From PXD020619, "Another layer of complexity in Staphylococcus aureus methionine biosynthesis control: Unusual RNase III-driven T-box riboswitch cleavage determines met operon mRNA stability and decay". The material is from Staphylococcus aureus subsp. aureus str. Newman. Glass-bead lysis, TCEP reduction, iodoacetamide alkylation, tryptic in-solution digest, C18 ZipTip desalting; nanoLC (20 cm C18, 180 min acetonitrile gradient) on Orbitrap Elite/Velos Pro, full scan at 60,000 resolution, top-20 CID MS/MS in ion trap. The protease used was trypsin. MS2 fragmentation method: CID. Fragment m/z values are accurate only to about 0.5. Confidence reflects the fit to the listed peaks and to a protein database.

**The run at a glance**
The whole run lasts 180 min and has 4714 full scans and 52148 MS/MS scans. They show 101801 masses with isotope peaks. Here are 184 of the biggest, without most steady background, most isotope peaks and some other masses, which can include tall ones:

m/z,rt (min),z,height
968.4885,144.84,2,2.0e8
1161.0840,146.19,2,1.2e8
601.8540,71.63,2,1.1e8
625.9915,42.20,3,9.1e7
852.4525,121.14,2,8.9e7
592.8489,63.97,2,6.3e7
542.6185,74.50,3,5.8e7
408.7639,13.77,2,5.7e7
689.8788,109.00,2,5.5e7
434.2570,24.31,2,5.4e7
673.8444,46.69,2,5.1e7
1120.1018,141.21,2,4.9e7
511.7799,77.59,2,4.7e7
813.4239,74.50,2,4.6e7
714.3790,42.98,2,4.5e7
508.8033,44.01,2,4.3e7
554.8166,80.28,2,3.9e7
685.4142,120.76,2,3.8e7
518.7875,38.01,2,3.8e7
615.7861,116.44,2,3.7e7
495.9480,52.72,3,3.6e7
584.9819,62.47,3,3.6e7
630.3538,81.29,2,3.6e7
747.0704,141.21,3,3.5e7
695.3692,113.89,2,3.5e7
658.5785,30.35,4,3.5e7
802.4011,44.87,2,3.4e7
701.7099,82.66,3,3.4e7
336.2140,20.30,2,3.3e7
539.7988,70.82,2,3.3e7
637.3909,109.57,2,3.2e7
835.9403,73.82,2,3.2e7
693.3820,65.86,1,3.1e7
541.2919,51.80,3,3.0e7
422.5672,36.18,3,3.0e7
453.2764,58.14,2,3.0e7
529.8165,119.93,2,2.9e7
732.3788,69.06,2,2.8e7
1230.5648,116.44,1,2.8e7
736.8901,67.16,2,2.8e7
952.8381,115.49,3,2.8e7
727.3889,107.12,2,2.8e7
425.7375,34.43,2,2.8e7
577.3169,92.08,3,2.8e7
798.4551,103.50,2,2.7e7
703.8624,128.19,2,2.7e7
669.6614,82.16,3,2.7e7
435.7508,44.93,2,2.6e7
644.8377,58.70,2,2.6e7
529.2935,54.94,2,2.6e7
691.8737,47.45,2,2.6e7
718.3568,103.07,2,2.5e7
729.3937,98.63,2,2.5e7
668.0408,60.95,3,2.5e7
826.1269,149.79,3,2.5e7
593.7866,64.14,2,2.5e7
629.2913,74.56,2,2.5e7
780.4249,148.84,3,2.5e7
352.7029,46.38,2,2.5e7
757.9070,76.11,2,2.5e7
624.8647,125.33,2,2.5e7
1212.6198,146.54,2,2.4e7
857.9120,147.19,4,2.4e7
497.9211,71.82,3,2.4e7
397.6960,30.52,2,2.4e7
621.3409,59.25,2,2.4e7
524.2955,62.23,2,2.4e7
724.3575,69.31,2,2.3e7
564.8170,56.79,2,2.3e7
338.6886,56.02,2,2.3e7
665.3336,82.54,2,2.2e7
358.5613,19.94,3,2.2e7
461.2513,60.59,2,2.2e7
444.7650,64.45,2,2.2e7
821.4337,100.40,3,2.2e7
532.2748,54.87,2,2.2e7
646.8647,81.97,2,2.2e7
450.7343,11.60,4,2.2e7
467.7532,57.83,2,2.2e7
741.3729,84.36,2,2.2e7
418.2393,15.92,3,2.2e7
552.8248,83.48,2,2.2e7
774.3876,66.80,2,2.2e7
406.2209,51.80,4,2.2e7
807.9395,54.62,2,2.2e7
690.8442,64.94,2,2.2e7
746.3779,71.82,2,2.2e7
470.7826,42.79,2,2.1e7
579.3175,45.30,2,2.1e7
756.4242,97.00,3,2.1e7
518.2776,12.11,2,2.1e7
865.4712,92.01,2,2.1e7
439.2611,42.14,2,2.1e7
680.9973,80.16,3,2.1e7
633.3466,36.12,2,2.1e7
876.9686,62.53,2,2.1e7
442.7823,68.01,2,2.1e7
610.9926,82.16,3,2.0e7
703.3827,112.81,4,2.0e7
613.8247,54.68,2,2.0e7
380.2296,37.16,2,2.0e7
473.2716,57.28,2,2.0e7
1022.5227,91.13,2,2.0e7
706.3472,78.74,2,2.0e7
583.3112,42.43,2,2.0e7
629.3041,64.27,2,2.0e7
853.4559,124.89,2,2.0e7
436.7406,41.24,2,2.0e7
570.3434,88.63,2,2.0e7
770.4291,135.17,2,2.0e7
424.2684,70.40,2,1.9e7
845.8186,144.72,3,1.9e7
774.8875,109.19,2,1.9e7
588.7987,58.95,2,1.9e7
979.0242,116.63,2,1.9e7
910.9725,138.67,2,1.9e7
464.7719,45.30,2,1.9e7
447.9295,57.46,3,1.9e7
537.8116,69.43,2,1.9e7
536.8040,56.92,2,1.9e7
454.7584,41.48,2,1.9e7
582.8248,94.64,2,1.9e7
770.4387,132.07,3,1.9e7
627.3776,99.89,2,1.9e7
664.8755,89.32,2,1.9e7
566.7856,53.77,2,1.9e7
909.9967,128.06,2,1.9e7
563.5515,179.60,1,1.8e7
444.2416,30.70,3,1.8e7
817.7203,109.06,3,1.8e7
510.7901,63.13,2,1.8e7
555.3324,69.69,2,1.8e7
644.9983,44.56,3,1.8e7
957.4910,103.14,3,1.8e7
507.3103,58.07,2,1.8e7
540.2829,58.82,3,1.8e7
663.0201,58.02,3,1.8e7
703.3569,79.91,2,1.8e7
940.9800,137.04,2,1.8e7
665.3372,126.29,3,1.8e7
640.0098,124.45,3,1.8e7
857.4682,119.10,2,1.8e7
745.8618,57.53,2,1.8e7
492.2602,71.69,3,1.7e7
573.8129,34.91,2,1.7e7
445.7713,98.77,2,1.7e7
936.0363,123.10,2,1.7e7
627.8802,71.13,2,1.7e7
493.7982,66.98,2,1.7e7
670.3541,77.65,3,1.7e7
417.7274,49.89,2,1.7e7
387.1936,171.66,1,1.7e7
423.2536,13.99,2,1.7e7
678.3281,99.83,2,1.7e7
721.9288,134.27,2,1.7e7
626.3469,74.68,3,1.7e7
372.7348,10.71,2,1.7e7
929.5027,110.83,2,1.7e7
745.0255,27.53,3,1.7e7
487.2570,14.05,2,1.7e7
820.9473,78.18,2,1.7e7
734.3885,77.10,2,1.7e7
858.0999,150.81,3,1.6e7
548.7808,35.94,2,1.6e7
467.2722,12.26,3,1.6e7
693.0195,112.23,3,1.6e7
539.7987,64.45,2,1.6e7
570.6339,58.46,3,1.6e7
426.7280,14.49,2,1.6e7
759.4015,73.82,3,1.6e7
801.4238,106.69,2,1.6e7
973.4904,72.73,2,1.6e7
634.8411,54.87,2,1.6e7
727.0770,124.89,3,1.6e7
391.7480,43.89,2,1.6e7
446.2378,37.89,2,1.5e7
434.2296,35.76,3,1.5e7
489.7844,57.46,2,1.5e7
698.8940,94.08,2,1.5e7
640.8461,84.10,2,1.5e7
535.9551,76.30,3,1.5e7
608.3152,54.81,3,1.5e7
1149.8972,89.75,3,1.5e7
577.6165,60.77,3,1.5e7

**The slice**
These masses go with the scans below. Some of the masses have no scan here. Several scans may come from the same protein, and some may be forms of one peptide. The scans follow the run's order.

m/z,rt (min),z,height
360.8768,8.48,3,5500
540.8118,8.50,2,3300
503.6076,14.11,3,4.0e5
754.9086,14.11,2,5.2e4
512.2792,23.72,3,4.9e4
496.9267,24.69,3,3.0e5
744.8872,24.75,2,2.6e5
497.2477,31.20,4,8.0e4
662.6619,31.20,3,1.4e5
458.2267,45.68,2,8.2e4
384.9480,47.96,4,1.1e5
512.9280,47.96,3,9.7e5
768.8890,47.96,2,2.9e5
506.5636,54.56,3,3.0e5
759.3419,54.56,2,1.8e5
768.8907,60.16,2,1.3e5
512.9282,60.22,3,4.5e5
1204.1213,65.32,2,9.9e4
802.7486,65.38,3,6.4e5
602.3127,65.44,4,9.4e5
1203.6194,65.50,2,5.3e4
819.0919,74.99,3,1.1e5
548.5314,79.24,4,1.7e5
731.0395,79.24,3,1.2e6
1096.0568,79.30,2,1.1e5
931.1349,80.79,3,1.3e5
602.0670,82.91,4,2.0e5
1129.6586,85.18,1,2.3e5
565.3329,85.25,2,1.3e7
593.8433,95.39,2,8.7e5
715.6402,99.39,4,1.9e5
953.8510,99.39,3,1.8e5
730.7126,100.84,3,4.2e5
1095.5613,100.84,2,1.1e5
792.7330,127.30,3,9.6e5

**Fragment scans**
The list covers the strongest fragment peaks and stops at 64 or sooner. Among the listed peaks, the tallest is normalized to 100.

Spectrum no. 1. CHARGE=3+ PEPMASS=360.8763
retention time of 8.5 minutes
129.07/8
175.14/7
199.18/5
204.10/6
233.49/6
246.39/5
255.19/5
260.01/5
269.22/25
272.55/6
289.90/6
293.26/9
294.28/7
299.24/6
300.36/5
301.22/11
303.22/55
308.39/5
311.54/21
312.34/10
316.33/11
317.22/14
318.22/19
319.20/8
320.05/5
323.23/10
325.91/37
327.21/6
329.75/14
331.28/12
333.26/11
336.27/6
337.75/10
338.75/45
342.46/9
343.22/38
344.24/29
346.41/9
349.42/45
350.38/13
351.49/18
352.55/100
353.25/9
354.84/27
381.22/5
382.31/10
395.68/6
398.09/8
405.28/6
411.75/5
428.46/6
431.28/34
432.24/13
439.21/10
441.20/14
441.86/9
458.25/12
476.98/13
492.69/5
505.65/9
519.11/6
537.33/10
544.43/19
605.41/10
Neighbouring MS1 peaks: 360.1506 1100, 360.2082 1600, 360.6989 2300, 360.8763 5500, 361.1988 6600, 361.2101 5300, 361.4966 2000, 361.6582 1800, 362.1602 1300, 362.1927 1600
Proposed sequence: AKHEALINGK
Estimated probability: 0.99
Alternative assignments: none found
Protein: Alanine racemase 2 (alr2, P63482)
Peak assignments: 204.10 y2, 269.22 b5++, 301.22 y3-NH3, 308.39 y6++, 318.22 y3, 325.91 b6++, 382.31 b7++, 431.28 y4, 432.24 y4 isotope, 439.21 b8++, 441.20 y8++, 505.65 y9++, 537.33 b5, 544.43 y5

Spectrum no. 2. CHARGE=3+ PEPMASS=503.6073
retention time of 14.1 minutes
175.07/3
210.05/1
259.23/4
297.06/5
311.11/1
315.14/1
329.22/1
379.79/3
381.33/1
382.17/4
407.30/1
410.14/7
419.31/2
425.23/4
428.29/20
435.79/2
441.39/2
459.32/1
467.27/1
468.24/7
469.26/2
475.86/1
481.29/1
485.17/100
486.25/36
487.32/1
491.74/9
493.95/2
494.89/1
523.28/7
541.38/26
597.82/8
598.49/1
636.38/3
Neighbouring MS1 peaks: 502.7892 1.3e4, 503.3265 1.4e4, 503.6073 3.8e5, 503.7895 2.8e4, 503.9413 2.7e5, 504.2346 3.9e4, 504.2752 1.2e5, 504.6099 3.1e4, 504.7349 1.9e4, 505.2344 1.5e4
Proposed sequence: EGQILLPHHTHAR
Estimated probability: 0.99
Alternative assignments: none found
Protein: Alanine racemase 2 (alr2, P63482)
Peak assignments: 175.07 y1, 379.79 y6++, 428.29 b4 or y7++, 485.17 y8++, 523.28 b5-H2O, 541.38 b5 or y9++, 597.82 y10++, 636.38 b6-H2O

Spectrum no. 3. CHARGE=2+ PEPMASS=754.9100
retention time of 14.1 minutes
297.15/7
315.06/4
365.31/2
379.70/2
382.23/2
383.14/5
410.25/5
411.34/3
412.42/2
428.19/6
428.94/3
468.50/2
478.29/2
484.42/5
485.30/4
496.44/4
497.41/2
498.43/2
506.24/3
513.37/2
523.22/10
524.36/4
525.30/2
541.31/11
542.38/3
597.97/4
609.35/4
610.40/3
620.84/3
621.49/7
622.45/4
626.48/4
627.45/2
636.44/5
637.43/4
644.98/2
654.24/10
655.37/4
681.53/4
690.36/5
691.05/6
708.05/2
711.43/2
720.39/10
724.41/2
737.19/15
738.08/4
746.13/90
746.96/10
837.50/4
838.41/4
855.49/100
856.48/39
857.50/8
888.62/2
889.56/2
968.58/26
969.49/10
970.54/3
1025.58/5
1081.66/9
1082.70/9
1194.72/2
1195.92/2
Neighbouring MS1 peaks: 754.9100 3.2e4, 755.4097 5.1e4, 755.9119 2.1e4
Proposed sequence: EGQILLPHHTHAR
Estimated probability: 0.99
Alternative assignments: none found
Protein: Alanine racemase 2 (alr2, P63482)
Peak assignments: 297.15 b3-H2O, 315.06 b3, 365.31 y3-H2O, 379.70 y6++, 383.14 y3, 410.25 b4-H2O, 484.42 y4, 513.37 a5, 523.22 b5-H2O, 541.31 b5, 542.38 b5 isotope, 597.97 y10++, 621.49 y5, 636.44 b6-H2O, 654.24 b6, 655.37 b6 isotope, 746.13 prec-H2O++, 837.50 y7-H2O, 855.49 y7, 856.48 y7 isotope, 888.62 b8, 968.58 y8, 969.49 y8 isotope, 1025.58 b9, 1081.66 y9, 1194.72 y10, 1195.92 y10 isotope

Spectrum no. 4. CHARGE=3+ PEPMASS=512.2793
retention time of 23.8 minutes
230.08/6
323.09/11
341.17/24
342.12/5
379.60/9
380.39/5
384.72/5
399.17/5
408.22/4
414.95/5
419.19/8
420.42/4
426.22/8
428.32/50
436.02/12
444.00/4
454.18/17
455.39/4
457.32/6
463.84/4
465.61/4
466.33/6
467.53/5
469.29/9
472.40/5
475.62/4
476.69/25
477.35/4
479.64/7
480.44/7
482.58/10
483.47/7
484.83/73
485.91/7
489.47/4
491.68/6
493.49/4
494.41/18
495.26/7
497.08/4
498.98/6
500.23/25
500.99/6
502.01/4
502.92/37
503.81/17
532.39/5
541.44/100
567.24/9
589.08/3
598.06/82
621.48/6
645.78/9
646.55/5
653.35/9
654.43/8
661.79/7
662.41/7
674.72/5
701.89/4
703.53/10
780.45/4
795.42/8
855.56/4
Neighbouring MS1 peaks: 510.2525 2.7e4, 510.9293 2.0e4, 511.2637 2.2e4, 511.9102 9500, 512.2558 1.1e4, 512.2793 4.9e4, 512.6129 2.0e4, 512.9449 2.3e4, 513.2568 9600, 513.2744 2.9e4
Compared with scan 3, this peptide measures about 26.01 Da heavier. The peaks in common include scan 3's y6++ and y10++. Moved by the same mass: scan 3's b3 to 341.17, b5 to 567.24.
Proposed sequence: [+26.0157]-EGQILLPHHTHAR
Estimated probability: 0.75
Alternative assignments: none found
Protein: Alanine racemase 2 (alr2, P63482), if the peptide is right
Peak assignments: 323.09 b3-H2O, 341.17 b3, 379.60 y6++, 419.19 y7-H2O++, 428.32 y7++, 454.18 b4, 484.83 y8++, 541.44 y9++, 567.24 b5, 598.06 y10++, 645.78 b11++, 653.35 y11-NH3++ or y11-H2O++

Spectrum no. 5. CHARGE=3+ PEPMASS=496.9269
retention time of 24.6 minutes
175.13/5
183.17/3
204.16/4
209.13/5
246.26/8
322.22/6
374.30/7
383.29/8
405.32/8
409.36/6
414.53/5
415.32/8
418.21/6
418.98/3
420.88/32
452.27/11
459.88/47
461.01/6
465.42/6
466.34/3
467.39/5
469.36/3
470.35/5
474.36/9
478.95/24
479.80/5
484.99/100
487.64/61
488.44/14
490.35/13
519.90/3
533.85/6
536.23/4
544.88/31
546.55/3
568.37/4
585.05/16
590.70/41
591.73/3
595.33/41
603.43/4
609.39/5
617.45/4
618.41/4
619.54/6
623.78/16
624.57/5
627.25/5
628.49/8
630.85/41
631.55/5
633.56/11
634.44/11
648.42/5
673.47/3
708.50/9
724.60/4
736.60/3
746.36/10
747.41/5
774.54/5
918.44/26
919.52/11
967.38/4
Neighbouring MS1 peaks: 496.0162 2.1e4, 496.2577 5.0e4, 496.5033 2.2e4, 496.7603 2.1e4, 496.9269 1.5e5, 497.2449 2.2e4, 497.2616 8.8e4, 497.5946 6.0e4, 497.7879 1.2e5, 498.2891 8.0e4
Proposed sequence: EVATNAGVKDVETR
Estimated probability: 0.99
Alternative assignments: none found
Protein: Putative universal stress protein SAV1710 (SAV1710, Q99TF3)
Peak assignments: 175.13 y1, 322.22 b7++, 405.32 y3, 420.88 y12+++, 452.27 y8++, 478.95 y9-H2O++, 487.64 y9++, 544.88 y10++, 568.37 b6-H2O, 595.33 y11++, 630.85 y12++

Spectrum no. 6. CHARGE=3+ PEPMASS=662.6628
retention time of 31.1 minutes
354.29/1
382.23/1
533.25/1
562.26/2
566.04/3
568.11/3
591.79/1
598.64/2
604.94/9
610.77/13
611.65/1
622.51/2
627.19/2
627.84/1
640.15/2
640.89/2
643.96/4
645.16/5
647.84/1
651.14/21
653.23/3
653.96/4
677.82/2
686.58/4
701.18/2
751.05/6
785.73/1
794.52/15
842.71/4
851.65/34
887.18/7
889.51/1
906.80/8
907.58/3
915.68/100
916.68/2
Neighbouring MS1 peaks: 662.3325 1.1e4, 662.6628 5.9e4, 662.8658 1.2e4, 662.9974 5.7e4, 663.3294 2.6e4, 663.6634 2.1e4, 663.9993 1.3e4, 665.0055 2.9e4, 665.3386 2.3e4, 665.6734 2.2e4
Proposed sequence: GVGANSEQLSAMNHDSLKK
Estimated probability: 0.90
Alternative assignments: none found
Protein: Alanine racemase 2 (alr2, P63482)
Peak assignments: 566.04 y10++, 568.11 y15+++, 610.77 y17+++, 622.51 y11++, 643.96 y18+++, 686.58 y12++, 751.05 y13++, 794.52 y14++, 851.65 y15++, 887.18 y16++, 915.68 y17++

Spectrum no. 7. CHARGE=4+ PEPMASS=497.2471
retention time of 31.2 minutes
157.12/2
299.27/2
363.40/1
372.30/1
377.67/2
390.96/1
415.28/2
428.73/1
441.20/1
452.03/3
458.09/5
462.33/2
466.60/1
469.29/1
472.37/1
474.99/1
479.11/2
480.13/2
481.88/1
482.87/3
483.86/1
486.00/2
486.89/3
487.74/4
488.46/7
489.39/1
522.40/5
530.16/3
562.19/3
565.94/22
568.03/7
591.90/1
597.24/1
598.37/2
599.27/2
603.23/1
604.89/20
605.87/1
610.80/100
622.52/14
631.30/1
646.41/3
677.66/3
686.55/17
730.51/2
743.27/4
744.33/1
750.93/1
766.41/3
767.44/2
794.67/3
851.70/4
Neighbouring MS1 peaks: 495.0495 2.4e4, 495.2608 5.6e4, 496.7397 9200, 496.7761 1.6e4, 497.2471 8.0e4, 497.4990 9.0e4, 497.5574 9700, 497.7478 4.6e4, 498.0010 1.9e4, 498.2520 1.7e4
The same neutral mass as scan 6, in a different charge state and at about the same time. The peaks in common include scan 6's y10++, y11++, y12++, y14++, y15++ and y17+++.
Proposed sequence: GVGANSEQLSAMNHDSLKK
Estimated probability: 0.99
Alternative assignments: none found
Protein: Alanine racemase 2 (alr2, P63482)
Peak assignments: 486.89 y8++, 522.40 y9++, 530.16 y14+++, 565.94 y10++, 604.89 y17-H2O+++, 610.80 y17+++, 622.52 y11++, 686.55 y12++, 743.27 b8, 744.33 b8 isotope, 794.67 y14++, 851.70 y15++

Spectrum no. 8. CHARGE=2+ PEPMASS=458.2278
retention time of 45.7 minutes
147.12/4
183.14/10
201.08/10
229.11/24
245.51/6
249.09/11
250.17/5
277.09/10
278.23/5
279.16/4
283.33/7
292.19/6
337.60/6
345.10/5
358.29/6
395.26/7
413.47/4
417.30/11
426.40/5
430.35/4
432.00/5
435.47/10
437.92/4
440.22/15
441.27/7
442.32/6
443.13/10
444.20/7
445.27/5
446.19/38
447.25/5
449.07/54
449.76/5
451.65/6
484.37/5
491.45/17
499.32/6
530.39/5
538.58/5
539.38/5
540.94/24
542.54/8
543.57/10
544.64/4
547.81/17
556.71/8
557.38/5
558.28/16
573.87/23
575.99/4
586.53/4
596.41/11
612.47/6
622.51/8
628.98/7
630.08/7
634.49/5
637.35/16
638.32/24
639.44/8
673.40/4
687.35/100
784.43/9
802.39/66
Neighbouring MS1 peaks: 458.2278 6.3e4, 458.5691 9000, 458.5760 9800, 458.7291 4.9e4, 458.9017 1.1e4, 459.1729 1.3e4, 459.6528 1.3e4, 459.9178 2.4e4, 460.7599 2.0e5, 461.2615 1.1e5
Proposed sequence: IDEYTFK
Estimated probability: 0.99
Alternative assignments: none found
Protein: Alanine racemase 2 (alr2, P63482)
Peak assignments: 147.12 y1, 201.08 a2, 229.11 b2, 277.09 y2-NH3, 358.29 b3, 395.26 y3, 449.07 prec-H2O++, 558.28 y4, 687.35 y5, 784.43 y6-H2O, 802.39 y6

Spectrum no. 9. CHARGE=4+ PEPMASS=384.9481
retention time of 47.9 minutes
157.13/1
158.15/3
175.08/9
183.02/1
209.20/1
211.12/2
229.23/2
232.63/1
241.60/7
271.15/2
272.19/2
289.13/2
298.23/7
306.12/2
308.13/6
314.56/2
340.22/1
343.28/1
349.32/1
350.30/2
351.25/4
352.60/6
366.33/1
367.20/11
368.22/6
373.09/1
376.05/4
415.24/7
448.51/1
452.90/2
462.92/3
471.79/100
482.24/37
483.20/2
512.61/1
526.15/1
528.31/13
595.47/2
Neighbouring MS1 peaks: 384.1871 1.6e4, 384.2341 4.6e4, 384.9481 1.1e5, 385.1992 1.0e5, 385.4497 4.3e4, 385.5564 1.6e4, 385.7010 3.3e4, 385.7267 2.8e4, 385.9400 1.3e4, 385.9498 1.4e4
Proposed sequence: SKHFAEELLN[+0.9840]GYK
Estimated probability: 0.85
Alternative assignments: none found
Protein: Putative universal stress protein SAV1710 (SAV1710, Q99TF3)
Peak assignments: 175.08 y3-H2O++, 298.23 y5++, 367.20 y3, 415.24 b7++, 471.79 b8++, 482.24 y4, 528.31 b9++

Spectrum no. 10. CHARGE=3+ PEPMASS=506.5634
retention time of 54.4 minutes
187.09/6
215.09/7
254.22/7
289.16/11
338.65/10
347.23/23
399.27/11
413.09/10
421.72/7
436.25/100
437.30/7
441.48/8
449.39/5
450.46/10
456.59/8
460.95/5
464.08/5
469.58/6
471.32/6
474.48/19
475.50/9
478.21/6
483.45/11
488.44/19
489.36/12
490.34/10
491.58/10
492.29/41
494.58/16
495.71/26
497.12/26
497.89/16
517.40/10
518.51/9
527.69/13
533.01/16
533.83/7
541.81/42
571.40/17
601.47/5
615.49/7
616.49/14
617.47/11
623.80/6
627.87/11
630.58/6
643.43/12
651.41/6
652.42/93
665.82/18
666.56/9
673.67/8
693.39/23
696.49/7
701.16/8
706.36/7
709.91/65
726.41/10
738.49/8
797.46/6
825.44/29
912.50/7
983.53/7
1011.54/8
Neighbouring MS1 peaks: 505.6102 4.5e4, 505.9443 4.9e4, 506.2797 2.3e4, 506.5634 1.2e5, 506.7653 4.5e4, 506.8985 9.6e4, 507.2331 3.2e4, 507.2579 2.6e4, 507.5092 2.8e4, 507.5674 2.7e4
Proposed sequence: VDGSHEAEWAFNR
Estimated probability: 0.99
Alternative assignments: none found
Protein: Putative universal stress protein SAV1710 (SAV1710, Q99TF3)
Peak assignments: 187.09 a2, 215.09 b2, 289.16 y2, 347.23 y5++, 413.09 b8++, 436.25 y3, 437.30 y3 isotope, 478.21 b5-H2O, 533.01 b10-H2O++, 541.81 b10++, 571.40 y9-H2O++, 623.80 y10++, 643.43 y11-H2O++, 652.42 y11++, 693.39 y5, 696.49 b7, 709.91 y12++, 825.44 b8, 1011.54 b9

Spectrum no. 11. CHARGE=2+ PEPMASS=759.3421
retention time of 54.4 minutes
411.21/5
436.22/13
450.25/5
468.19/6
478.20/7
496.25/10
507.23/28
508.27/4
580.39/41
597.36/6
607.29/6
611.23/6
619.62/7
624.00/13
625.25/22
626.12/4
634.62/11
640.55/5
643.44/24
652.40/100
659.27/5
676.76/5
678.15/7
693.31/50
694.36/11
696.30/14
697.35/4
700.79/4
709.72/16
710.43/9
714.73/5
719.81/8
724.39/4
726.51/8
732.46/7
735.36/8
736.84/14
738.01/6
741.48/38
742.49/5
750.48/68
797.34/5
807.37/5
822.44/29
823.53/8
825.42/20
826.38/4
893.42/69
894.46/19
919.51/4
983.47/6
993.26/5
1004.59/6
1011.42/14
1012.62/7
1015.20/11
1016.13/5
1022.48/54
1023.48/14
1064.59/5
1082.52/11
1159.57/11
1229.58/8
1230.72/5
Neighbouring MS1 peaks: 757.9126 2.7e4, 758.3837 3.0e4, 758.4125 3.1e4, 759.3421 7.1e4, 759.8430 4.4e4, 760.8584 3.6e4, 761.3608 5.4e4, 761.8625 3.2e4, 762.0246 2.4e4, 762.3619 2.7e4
Same neutral mass as scan 10, in a different charge state and at about the same time. Recurring here: scan 10's b7, b8, b9, y3, y5, y10++, y11++ and y12++.
Proposed sequence: VDGSHEAEWAFNR
Estimated probability: 0.99
Alternative assignments: none found
Protein: Putative universal stress protein SAV1710 (SAV1710, Q99TF3)
Peak assignments: 436.22 y3, 468.19 a5, 478.20 b5-H2O, 496.25 b5, 507.23 y4, 508.27 y4 isotope, 580.39 y9++, 607.29 b6-H2O, 624.00 y10++, 625.25 b6, 626.12 b6 isotope, 643.44 y11-H2O++, 652.40 y11++, 693.31 y5, 694.36 y5 isotope, 696.30 b7, 697.35 b7 isotope, 709.72 y12++, 750.48 prec-H2O++, 797.34 a8, 807.37 b8-H2O, 822.44 y6, 823.53 y6 isotope, 825.42 b8, 826.38 b8 isotope, 893.42 y7, 894.46 y7 isotope, 983.47 a9, 1011.42 b9, 1022.48 y8, 1023.48 y8 isotope, 1064.59 b10-H2O, 1082.52 b10, 1159.57 y9

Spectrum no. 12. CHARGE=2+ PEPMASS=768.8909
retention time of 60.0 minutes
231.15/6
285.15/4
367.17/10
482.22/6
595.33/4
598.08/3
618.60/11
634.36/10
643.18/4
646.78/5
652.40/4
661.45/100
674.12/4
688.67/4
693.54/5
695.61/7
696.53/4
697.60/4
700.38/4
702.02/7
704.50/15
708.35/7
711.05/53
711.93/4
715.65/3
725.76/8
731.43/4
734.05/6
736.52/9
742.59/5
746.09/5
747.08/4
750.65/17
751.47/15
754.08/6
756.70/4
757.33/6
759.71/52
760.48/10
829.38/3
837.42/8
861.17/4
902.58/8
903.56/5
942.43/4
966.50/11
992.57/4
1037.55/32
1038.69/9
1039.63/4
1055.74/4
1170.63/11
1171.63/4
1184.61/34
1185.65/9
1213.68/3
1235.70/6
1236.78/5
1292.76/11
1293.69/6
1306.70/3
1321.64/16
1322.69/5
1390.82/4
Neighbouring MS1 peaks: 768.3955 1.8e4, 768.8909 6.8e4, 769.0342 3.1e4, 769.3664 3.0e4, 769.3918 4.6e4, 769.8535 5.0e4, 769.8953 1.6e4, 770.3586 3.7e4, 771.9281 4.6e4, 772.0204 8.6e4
Proposed sequence: SKHFAEELLN[+0.9840]GYK
Estimated probability: 0.99
Alternative assignments: none found
Protein: Putative universal stress protein SAV1710 (SAV1710, Q99TF3)
Peak assignments: 367.17 y3, 595.33 y5, 661.45 y11++, 700.38 b6, 708.35 y6, 759.71 prec-H2O++, 829.38 b7, 837.42 y7, 942.43 b8, 966.50 y8, 1037.55 y9, 1038.69 y9 isotope, 1170.63 b10, 1171.63 b10 isotope, 1184.61 y10, 1185.65 y10 isotope, 1321.64 y11, 1322.69 y11 isotope, 1390.82 b12

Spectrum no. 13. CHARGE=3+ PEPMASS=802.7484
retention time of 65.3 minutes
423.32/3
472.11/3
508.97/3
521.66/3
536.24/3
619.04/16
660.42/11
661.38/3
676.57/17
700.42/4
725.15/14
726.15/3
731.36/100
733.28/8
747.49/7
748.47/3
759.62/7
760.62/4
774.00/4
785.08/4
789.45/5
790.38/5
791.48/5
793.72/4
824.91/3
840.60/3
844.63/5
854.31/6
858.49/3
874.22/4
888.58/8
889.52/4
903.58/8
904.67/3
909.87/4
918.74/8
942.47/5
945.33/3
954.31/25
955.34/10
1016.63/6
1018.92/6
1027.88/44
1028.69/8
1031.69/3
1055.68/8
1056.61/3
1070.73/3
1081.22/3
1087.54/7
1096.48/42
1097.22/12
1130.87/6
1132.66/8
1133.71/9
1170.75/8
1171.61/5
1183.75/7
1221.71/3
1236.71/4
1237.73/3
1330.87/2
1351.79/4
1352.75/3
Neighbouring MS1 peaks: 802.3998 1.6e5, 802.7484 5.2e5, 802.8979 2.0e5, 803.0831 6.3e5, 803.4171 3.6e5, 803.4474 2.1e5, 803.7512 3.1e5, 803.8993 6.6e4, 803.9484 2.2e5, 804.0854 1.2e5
Relative to scan 12, this peptide measures about 869.46 Da heavier. The peaks in common include that scan's b6, b8 and b10. Shifted by that mass, divided by the ion's charge: scan 12's y3 to 1236.71 (y12 here), y11++ to 1096.48 (y20++ here).
Proposed sequence: SKHFAEELLN[+0.9840]GYKEVATNAGVK
Estimated probability: 0.98
Alternative assignments: none found
Protein: Putative universal stress protein SAV1710 (SAV1710, Q99TF3)
Peak assignments: 619.04 y12++, 660.42 y7, 661.38 y7 isotope, 676.57 y13++, 700.42 b6, 731.36 y20+++, 759.62 y8, 760.62 y8 isotope, 874.22 b15++, 888.58 y9, 889.52 y9 isotope, 918.74 y17++, 942.47 b8, 954.31 y18++, 1016.63 y10, 1027.88 y19++, 1055.68 b9, 1056.61 b9 isotope, 1081.22 b20++, 1096.48 y20++, 1130.87 b21++, 1170.75 b10, 1171.61 b10 isotope, 1236.71 y12, 1237.73 y12 isotope, 1351.79 y13, 1352.75 y13 isotope

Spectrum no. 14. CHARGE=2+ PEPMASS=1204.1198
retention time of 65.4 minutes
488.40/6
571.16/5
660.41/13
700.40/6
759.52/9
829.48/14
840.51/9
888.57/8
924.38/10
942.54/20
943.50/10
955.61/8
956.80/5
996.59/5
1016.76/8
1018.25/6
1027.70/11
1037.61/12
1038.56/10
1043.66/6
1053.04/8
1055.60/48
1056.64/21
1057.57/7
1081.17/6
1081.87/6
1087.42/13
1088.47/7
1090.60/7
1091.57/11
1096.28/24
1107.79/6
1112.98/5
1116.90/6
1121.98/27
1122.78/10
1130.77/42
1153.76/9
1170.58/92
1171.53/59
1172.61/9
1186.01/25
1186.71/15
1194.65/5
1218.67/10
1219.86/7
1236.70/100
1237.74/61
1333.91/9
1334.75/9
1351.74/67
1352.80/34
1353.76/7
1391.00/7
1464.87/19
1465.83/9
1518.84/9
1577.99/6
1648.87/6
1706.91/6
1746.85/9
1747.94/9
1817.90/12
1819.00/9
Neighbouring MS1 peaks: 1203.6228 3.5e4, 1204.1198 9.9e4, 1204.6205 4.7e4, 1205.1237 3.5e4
Proposed sequence: SKHFAEELLN[+0.9840]GYKEVATNAGVK at M+1
Estimated probability: 0.90
Alternative assignments: none found
Protein: Putative universal stress protein SAV1710 (SAV1710, Q99TF3)
Peak assignments: 488.40 y5, 660.41 y7, 700.40 b6, 759.52 y8, 829.48 b7, 888.57 y9, 924.38 b8-H2O, 942.54 b8, 943.50 b8 isotope, 1016.76 y10, 1027.70 y19++ or a9, 1037.61 b9-H2O, 1055.60 b9, 1056.64 b9 isotope, 1081.17 b20++, 1096.28 y20++, 1130.77 b21++, 1170.58 b10, 1171.53 b10 isotope, 1194.65 prec-H2O++, 1218.67 y12-H2O, 1219.86 y12-H2O isotope, 1236.70 y12, 1237.74 y12 isotope, 1334.75 y13-NH3, 1351.74 y13, 1352.80 y13 isotope, 1464.87 y14, 1465.83 y14 isotope, 1518.84 b13, 1577.99 y15, 1706.91 y16, 1746.85 b15, 1747.94 b15 isotope, 1817.90 b16

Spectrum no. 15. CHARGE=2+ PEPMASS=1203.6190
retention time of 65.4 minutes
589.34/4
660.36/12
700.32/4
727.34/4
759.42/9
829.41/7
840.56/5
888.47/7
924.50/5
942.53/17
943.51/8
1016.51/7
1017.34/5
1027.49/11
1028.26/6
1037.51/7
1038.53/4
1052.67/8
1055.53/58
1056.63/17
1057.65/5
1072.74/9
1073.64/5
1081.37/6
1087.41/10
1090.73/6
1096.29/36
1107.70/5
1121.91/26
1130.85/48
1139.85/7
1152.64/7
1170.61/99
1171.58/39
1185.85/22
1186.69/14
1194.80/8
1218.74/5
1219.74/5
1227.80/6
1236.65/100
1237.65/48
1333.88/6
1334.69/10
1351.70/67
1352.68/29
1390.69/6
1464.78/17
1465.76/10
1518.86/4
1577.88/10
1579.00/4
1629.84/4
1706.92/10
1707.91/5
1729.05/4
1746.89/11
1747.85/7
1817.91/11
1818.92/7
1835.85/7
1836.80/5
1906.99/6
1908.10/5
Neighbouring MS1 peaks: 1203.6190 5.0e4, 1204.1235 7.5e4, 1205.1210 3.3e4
The same neutral mass as scan 13, in a different charge state and at about the same time. The peaks in common include scan 13's b21++, y7, y8, y9, y10, y12, y13 and y20++.
Proposed sequence: SKHFAEELLN[+0.9840]GYKEVATNAGVK
Estimated probability: 0.99
Alternative assignments: none found
Protein: Putative universal stress protein SAV1710 (SAV1710, Q99TF3)
Peak assignments: 589.34 y6, 660.36 y7, 700.32 b6, 759.42 y8, 829.41 b7, 888.47 y9, 924.50 b8-H2O, 942.53 b8, 943.51 b8 isotope, 1016.51 y10, 1017.34 y10 isotope, 1027.49 y19++ or a9, 1037.51 b9-H2O, 1055.53 b9, 1056.63 b9 isotope, 1096.29 y20++, 1130.85 b21++, 1152.64 b10-H2O, 1170.61 b10, 1171.58 b10 isotope, 1194.80 prec-H2O++, 1218.74 y12-H2O, 1236.65 y12, 1237.65 y12 isotope, 1334.69 y13-NH3, 1351.70 y13, 1352.68 y13 isotope, 1390.69 b12, 1464.78 y14, 1465.76 y14 isotope, 1518.86 b13, 1577.88 y15, 1579.00 y15 isotope, 1629.84 b14-H2O, 1706.92 y16, 1707.91 y16 isotope, 1746.89 b15, 1747.85 b15 isotope, 1817.91 b16, 1835.85 y17, 1836.80 y17 isotope, 1906.99 y18, 1908.10 y18 isotope

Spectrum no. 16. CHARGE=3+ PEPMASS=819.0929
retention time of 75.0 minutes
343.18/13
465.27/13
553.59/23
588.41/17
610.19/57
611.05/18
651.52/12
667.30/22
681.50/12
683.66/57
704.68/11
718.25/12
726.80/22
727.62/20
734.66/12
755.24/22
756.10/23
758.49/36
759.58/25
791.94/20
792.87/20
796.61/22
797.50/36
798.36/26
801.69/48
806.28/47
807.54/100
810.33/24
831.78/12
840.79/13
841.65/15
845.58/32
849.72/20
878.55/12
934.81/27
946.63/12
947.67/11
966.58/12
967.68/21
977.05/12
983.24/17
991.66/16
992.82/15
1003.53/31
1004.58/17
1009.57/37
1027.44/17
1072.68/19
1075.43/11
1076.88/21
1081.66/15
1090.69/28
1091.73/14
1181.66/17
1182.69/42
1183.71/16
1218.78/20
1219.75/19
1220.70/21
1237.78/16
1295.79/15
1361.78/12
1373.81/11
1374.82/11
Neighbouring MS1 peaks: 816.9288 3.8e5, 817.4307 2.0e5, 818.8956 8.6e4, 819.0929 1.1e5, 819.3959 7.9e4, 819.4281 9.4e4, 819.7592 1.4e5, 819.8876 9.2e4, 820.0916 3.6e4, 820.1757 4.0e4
Proposed sequence: KLAHEINADLIM[+15.9949]SGTSGLNAVER
Estimated probability: 0.99
Alternative assignments: none found
Protein: Putative universal stress protein SAV1710 (SAV1710, Q99TF3)
Peak assignments: 553.59 b10++, 588.41 y5, 610.19 b11++, 683.66 b12++, 726.80 b13++, 758.49 y7, 806.28 b15++, 845.58 y8, 849.72 b16++, 934.81 b18++, 946.63 y9, 991.66 b19++, 1003.53 y10, 1004.58 y10 isotope, 1027.44 b20++, 1076.88 b21++, 1090.69 y11, 1091.73 y11 isotope, 1218.78 b11, 1219.75 b11 isotope, 1237.78 y12

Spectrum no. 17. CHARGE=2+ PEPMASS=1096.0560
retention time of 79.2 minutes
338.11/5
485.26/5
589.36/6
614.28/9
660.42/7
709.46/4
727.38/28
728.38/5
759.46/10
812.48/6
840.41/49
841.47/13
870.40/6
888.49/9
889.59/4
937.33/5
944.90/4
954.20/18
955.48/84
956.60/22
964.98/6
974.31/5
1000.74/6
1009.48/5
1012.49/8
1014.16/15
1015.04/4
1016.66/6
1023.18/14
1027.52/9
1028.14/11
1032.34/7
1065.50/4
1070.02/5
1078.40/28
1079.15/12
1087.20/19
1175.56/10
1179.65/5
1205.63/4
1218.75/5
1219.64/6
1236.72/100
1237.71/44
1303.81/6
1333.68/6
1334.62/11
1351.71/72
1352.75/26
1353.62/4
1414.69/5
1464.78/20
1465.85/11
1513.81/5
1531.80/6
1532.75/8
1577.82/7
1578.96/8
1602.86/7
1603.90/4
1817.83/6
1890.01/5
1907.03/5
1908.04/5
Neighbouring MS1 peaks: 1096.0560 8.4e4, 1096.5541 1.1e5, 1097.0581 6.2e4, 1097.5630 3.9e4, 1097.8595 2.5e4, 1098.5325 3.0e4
Against scan 13, the neutral mass is about 215.13 Da lighter. Shared peaks include that scan's y7, y8, y9, y10, y12, y13, y18++ and y19++. Shifted by that mass, divided by the ion's charge: that scan's b6 to 485.26 (b4 here), b8 to 727.38 (b6 here), b9 to 840.41 (b7 here), b10 to 955.48 (b8 here), b21++ to 1023.18 (b19++ here).
Proposed sequence: HFAEELLN[+0.9840]GYKEVATNAGVK
Estimated probability: 0.99
Alternative assignments: none found
Protein: Putative universal stress protein SAV1710 (SAV1710, Q99TF3)
Peak assignments: 338.11 b3-H2O, 485.26 b4, 589.36 y6, 614.28 b5, 660.42 y7, 709.46 b6-H2O, 727.38 b6, 728.38 b6 isotope, 759.46 y8, 812.48 a7, 840.41 b7, 841.47 b7 isotope, 870.40 y9-H2O, 888.49 y9, 889.59 y9 isotope, 937.33 b8-H2O, 954.20 y18++, 955.48 b8, 956.60 b8 isotope, 1012.49 b9, 1014.16 b19-H2O++, 1016.66 y10, 1023.18 b19++, 1027.52 y19++, 1087.20 prec-H2O++, 1175.56 b10, 1179.65 y11, 1218.75 y12-H2O, 1219.64 y12-NH3, 1236.72 y12, 1237.71 y12 isotope, 1303.81 b11, 1333.68 y13-H2O, 1334.62 y13-NH3, 1351.71 y13, 1352.75 y13 isotope, 1414.69 b12-H2O, 1464.78 y14, 1465.85 y14 isotope, 1513.81 b13-H2O, 1531.80 b13, 1577.82 y15, 1578.96 y15 isotope, 1602.86 b14, 1603.90 b14 isotope, 1817.83 b16, 1890.01 y18-NH3, 1907.03 y18, 1908.04 y18 isotope

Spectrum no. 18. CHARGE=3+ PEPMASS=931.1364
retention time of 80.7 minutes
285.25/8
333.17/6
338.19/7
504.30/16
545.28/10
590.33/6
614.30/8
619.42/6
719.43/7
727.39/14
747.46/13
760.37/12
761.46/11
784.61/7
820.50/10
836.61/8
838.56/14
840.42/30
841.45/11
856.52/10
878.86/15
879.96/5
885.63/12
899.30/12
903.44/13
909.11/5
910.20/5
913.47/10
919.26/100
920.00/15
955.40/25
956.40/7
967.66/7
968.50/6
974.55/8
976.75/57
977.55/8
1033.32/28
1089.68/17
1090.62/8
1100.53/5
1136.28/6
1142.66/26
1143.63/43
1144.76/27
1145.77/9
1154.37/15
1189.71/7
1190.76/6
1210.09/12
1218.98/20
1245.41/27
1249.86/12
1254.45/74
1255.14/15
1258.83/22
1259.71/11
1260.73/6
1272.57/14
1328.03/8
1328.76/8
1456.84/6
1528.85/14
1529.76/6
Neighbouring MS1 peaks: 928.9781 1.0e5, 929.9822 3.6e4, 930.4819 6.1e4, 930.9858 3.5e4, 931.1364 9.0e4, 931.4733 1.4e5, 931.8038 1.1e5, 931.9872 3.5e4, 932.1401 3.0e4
Relative to scan 17, this peptide measures about 600.29 Da heavier. Shared peaks include that scan's b5, b6, b7 and b8. Moved by the same mass, divided by the ion's charge: scan 17's y6 to 1189.71 (y11 here), y18++ to 1254.45 (y23++ here), y19++ to 1328.03 (y24++ here).
Proposed sequence: HFAEELLN[+0.9840]GYKEVATNAGVKDVETR
Estimated probability: 0.98
Alternative assignments: none found
Protein: Putative universal stress protein SAV1710 (SAV1710, Q99TF3)
Peak assignments: 285.25 b2, 338.19 b3-H2O, 504.30 y4, 545.28 y10++, 614.30 b5, 619.42 y5, 727.39 b6, 747.46 y6, 836.61 y23+++, 840.42 b7, 841.45 b7 isotope, 885.63 y24+++ or y8-H2O, 903.44 y8, 910.20 y17-H2O++, 919.26 y17++, 955.40 b8, 956.40 b8 isotope, 967.66 y18-H2O++, 974.55 y9, 976.75 y18++, 1033.32 y19++, 1089.68 y20++, 1154.37 y21++, 1189.71 y11, 1190.76 y11 isotope, 1210.09 y22-NH3++ or y22-H2O++, 1218.98 y22++, 1249.86 b23-H2O++, 1254.45 y23++, 1258.83 b23++, 1328.03 y24++

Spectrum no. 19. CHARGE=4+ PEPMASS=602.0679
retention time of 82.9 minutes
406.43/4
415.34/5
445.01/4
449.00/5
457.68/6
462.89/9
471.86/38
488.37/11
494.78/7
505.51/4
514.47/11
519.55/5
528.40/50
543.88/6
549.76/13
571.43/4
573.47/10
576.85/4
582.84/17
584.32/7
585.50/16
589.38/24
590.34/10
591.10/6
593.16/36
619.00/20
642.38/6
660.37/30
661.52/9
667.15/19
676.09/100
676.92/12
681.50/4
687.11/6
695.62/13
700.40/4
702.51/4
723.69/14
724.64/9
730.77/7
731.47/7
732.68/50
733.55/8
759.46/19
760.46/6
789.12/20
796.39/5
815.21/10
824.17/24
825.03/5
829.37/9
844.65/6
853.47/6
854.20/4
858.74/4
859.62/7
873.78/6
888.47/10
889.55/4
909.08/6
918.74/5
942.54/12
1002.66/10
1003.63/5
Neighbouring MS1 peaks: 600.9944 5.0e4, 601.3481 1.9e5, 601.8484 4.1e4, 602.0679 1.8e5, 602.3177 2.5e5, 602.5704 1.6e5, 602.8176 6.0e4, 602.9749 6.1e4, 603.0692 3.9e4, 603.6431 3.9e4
Against scan 13, the neutral mass is about 0.98 Da lighter. The peaks in common include scan 13's b6, b8, y7, y8, y9, y12++ and y13++.
Proposed sequence: SKHFAEELLNGYKEVATNAGVK
Estimated probability: 0.99
Alternative assignments: none found
Protein: Putative universal stress protein SAV1710 (SAV1710, Q99TF3)
Peak assignments: 471.86 b8++, 488.37 y5, 528.40 b9++, 549.76 b14+++, 582.84 b15+++, 585.50 b10++, 589.38 y6, 619.00 y12++, 642.38 y7-H2O, 660.37 y7, 661.52 y7 isotope, 676.09 y13++, 695.62 b12++, 700.40 b6, 732.68 y14++, 759.46 y8, 760.46 y8 isotope, 789.12 y15++, 824.17 b14++, 829.37 b7, 853.47 y16++, 888.47 y9, 889.55 y9 isotope, 942.54 b8

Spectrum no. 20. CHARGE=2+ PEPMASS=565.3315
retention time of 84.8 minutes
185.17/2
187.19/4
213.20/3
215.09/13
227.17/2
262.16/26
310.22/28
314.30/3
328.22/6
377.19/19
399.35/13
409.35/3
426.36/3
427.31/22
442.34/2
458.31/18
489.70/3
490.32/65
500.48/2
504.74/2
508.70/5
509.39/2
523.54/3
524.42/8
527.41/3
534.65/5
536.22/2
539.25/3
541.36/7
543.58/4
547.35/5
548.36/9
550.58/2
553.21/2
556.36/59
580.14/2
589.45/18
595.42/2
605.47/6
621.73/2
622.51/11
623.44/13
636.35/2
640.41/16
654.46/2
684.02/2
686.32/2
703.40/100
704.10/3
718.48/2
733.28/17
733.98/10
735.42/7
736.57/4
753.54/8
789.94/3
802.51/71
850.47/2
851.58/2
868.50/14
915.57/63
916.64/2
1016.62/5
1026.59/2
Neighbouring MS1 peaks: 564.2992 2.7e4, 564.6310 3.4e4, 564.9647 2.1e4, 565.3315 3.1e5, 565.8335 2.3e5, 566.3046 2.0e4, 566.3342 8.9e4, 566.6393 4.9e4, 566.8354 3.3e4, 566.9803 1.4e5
Proposed sequence: LTIVNVIDSR
Estimated probability: 0.99
Alternative assignments: none found
Protein: Putative universal stress protein SAV1710 (SAV1710, Q99TF3)
Peak assignments: 187.19 a2, 215.09 b2, 262.16 y2, 310.22 b3-H2O, 328.22 b3, 377.19 y3, 399.35 a4, 409.35 b4-H2O, 427.31 b4, 458.31 y8++, 490.32 y4, 524.42 b5-NH3, 541.36 b5, 556.36 prec-H2O++, 589.45 y5, 622.51 b6-H2O, 623.44 b6-NH3, 640.41 b6, 686.32 y6-NH3, 703.40 y6, 735.42 b7-H2O, 753.54 b7, 802.51 y7, 850.47 b8-H2O, 868.50 b8, 915.57 y8, 916.64 y8 isotope, 1016.62 y9

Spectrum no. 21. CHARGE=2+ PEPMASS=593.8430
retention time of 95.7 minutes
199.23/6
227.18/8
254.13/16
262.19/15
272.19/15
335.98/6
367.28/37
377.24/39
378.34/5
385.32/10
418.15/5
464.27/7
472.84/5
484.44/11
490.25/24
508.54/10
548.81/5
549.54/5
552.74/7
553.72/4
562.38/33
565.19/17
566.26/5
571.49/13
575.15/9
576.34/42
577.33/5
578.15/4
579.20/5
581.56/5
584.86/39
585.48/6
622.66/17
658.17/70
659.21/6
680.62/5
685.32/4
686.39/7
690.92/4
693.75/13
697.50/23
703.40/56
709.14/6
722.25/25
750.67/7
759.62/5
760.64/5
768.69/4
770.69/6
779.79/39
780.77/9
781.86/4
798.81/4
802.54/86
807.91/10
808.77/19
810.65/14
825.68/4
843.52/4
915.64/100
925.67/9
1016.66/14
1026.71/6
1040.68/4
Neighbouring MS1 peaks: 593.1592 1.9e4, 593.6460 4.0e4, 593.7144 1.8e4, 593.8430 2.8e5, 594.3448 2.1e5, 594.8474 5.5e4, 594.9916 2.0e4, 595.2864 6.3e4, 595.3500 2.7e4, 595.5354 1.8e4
Compared with scan 20, this peptide measures about 57.02 Da heavier. Shared peaks include scan 20's y2, y3, y4, y6, y7, y8 and y9. Moved by the same mass: scan 20's b2 to 272.19, b3 to 385.32, b4 to 484.44, b6 to 697.50, b7 to 810.65.
Proposed sequence: [+57.0215]-LTIVNVIDSR
Estimated probability: 0.60
Alternative assignments: none found
Protein: Putative universal stress protein SAV1710 (SAV1710, Q99TF3), if the peptide is right
Peak assignments: 254.13 b2-H2O, 262.19 y2, 272.19 b2, 367.28 b3-H2O, 377.24 y3, 378.34 y3 isotope, 385.32 b3, 484.44 b4, 490.25 y4, 584.86 prec-H2O++, 686.39 y6-NH3, 697.50 b6, 703.40 y6, 802.54 y7, 810.65 b7, 915.64 y8, 925.67 b8, 1016.66 y9

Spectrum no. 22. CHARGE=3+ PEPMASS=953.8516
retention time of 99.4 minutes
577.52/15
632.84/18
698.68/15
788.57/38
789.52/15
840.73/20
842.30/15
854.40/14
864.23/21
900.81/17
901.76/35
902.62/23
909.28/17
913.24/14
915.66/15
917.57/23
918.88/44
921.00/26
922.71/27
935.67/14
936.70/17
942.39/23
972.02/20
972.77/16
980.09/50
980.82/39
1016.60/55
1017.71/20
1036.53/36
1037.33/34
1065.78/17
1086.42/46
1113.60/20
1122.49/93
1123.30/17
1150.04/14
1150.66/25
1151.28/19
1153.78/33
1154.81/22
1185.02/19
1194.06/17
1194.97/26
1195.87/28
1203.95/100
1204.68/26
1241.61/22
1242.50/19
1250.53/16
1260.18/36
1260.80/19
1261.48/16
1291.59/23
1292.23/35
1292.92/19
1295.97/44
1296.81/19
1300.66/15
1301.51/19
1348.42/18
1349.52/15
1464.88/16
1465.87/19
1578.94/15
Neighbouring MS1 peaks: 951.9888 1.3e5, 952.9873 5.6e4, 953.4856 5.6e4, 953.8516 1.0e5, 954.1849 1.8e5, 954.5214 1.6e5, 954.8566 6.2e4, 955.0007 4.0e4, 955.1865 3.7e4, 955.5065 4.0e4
Proposed sequence: VGIALYGSRPYSSLNQHDIVQSLTLK
Estimated probability: 0.99
Alternative assignments: none found
Protein: a variant or close relative of Alanine racemase 2 (alr2, P63482)
Peak assignments: 577.52 y10++, 698.68 y12++, 788.57 y7, 789.52 y7 isotope, 840.73 y22+++, 842.30 y15++, 854.40 b16++, 901.76 y8, 902.62 y8 isotope, 917.57 b9, 922.71 b17++, 972.02 y17++, 980.09 b18++, 1016.60 y9, 1017.71 y9 isotope, 1036.53 b19++, 1086.42 b20++, 1122.49 y20++, 1150.04 b21++, 1153.78 y10, 1154.81 y10 isotope, 1194.06 b22++, 1203.95 y21++, 1250.53 b23++, 1260.18 y22++, 1295.97 y23++, 1300.66 b24++, 1348.42 b25-H2O++, 1464.88 b14, 1578.94 b15

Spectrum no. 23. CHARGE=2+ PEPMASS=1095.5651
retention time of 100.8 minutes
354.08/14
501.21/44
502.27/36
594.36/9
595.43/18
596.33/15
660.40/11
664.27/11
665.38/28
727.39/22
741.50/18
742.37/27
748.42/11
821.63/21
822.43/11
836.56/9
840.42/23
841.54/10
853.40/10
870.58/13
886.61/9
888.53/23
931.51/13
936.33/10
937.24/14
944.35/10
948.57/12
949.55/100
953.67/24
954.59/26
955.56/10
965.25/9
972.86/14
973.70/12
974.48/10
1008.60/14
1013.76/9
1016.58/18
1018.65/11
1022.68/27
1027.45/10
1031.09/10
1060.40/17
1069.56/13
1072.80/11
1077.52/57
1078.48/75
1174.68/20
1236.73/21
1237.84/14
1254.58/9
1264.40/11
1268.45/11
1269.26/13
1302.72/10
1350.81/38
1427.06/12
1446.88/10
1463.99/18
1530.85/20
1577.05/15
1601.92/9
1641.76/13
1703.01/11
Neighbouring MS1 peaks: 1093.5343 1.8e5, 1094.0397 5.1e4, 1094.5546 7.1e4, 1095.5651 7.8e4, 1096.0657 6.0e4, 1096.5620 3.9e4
Compared with scan 17, this peptide measures about 0.98 Da lighter. Shared peaks include that scan's b6, b7, y7, y9, y10 and y12.
Proposed sequence: HFAEELLNGYKEVATNAGVK
Estimated probability: 0.99
Alternative assignments: none found
Protein: Putative universal stress protein SAV1710 (SAV1710, Q99TF3)
Peak assignments: 660.40 y7, 727.39 b6, 741.50 y8-H2O, 840.42 b7, 841.54 b7 isotope, 870.58 y9-H2O, 888.53 y9, 953.67 y18++, 954.59 b8, 955.56 b8 isotope, 1016.58 y10, 1022.68 b19++, 1174.68 b10, 1236.73 y12, 1237.84 y12 isotope, 1302.72 b11, 1350.81 y13, 1446.88 y14-NH3, 1463.99 y14, 1530.85 b13, 1577.05 y15, 1601.92 b14, 1703.01 b15

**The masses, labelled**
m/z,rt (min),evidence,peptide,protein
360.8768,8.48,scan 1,AKHEALINGK,alr2
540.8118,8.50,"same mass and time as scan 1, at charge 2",AKHEALINGK,alr2
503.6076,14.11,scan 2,EGQILLPHHTHAR,alr2
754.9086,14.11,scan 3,EGQILLPHHTHAR,alr2
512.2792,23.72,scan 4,[+26.0157]-EGQILLPHHTHAR (uncertain),"alr2, if the peptide is right"
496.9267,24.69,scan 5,EVATNAGVKDVETR,SAV1710
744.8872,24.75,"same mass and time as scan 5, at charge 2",EVATNAGVKDVETR,SAV1710
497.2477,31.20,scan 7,GVGANSEQLSAMNHDSLKK,alr2
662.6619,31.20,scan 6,GVGANSEQLSAMNHDSLKK,alr2
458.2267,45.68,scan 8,IDEYTFK,alr2
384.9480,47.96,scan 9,SKHFAEELLN[+0.9840]GYK,SAV1710
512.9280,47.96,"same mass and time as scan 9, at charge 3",SKHFAEELLN[+0.9840]GYK,SAV1710
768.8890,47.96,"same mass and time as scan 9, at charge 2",SKHFAEELLN[+0.9840]GYK,SAV1710
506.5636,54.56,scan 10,VDGSHEAEWAFNR,SAV1710
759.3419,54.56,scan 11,VDGSHEAEWAFNR,SAV1710
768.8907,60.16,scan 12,SKHFAEELLN[+0.9840]GYK,SAV1710
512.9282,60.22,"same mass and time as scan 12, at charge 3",SKHFAEELLN[+0.9840]GYK,SAV1710
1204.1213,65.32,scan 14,SKHFAEELLN[+0.9840]GYKEVATNAGVK at M+1,SAV1710
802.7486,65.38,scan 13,SKHFAEELLN[+0.9840]GYKEVATNAGVK,SAV1710
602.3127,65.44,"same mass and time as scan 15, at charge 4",SKHFAEELLN[+0.9840]GYKEVATNAGVK,SAV1710
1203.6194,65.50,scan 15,SKHFAEELLN[+0.9840]GYKEVATNAGVK,SAV1710
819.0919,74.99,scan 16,KLAHEINADLIM[+15.9949]SGTSGLNAVER,SAV1710
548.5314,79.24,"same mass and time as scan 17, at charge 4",HFAEELLN[+0.9840]GYKEVATNAGVK,SAV1710
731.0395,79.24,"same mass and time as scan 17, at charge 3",HFAEELLN[+0.9840]GYKEVATNAGVK,SAV1710
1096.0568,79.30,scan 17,HFAEELLN[+0.9840]GYKEVATNAGVK,SAV1710
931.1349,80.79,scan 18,HFAEELLN[+0.9840]GYKEVATNAGVKDVETR,SAV1710
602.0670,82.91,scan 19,SKHFAEELLNGYKEVATNAGVK,SAV1710
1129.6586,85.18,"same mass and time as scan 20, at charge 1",LTIVNVIDSR,SAV1710
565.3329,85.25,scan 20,LTIVNVIDSR,SAV1710
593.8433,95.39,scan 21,[+57.0215]-LTIVNVIDSR (uncertain),"SAV1710, if the peptide is right"
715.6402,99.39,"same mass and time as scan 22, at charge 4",VGIALYGSRPYSSLNQHDIVQSLTLK,a variant or close relative of alr2
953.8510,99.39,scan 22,VGIALYGSRPYSSLNQHDIVQSLTLK,a variant or close relative of alr2
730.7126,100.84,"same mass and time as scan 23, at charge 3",HFAEELLNGYKEVATNAGVK,SAV1710
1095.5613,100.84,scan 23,HFAEELLNGYKEVATNAGVK,SAV1710
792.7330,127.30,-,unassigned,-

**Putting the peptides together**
- Scans 1, 2, 3, 6, 7, 8 and 22: 5 peptides of Alanine racemase 2 (alr2, P63482) or of its close relatives. Scan 4 may belong here too.
- Scans 5, 9, 10, 11, 12, 13, 14, 15, 16, 17, 18, 19, 20 and 23: 8 peptides of Putative universal stress protein SAV1710 (SAV1710, Q99TF3). These scans cover residues 11-23, 35-44, 60-86 and 99-121 of its 166 residues. Scan 21 may belong here too.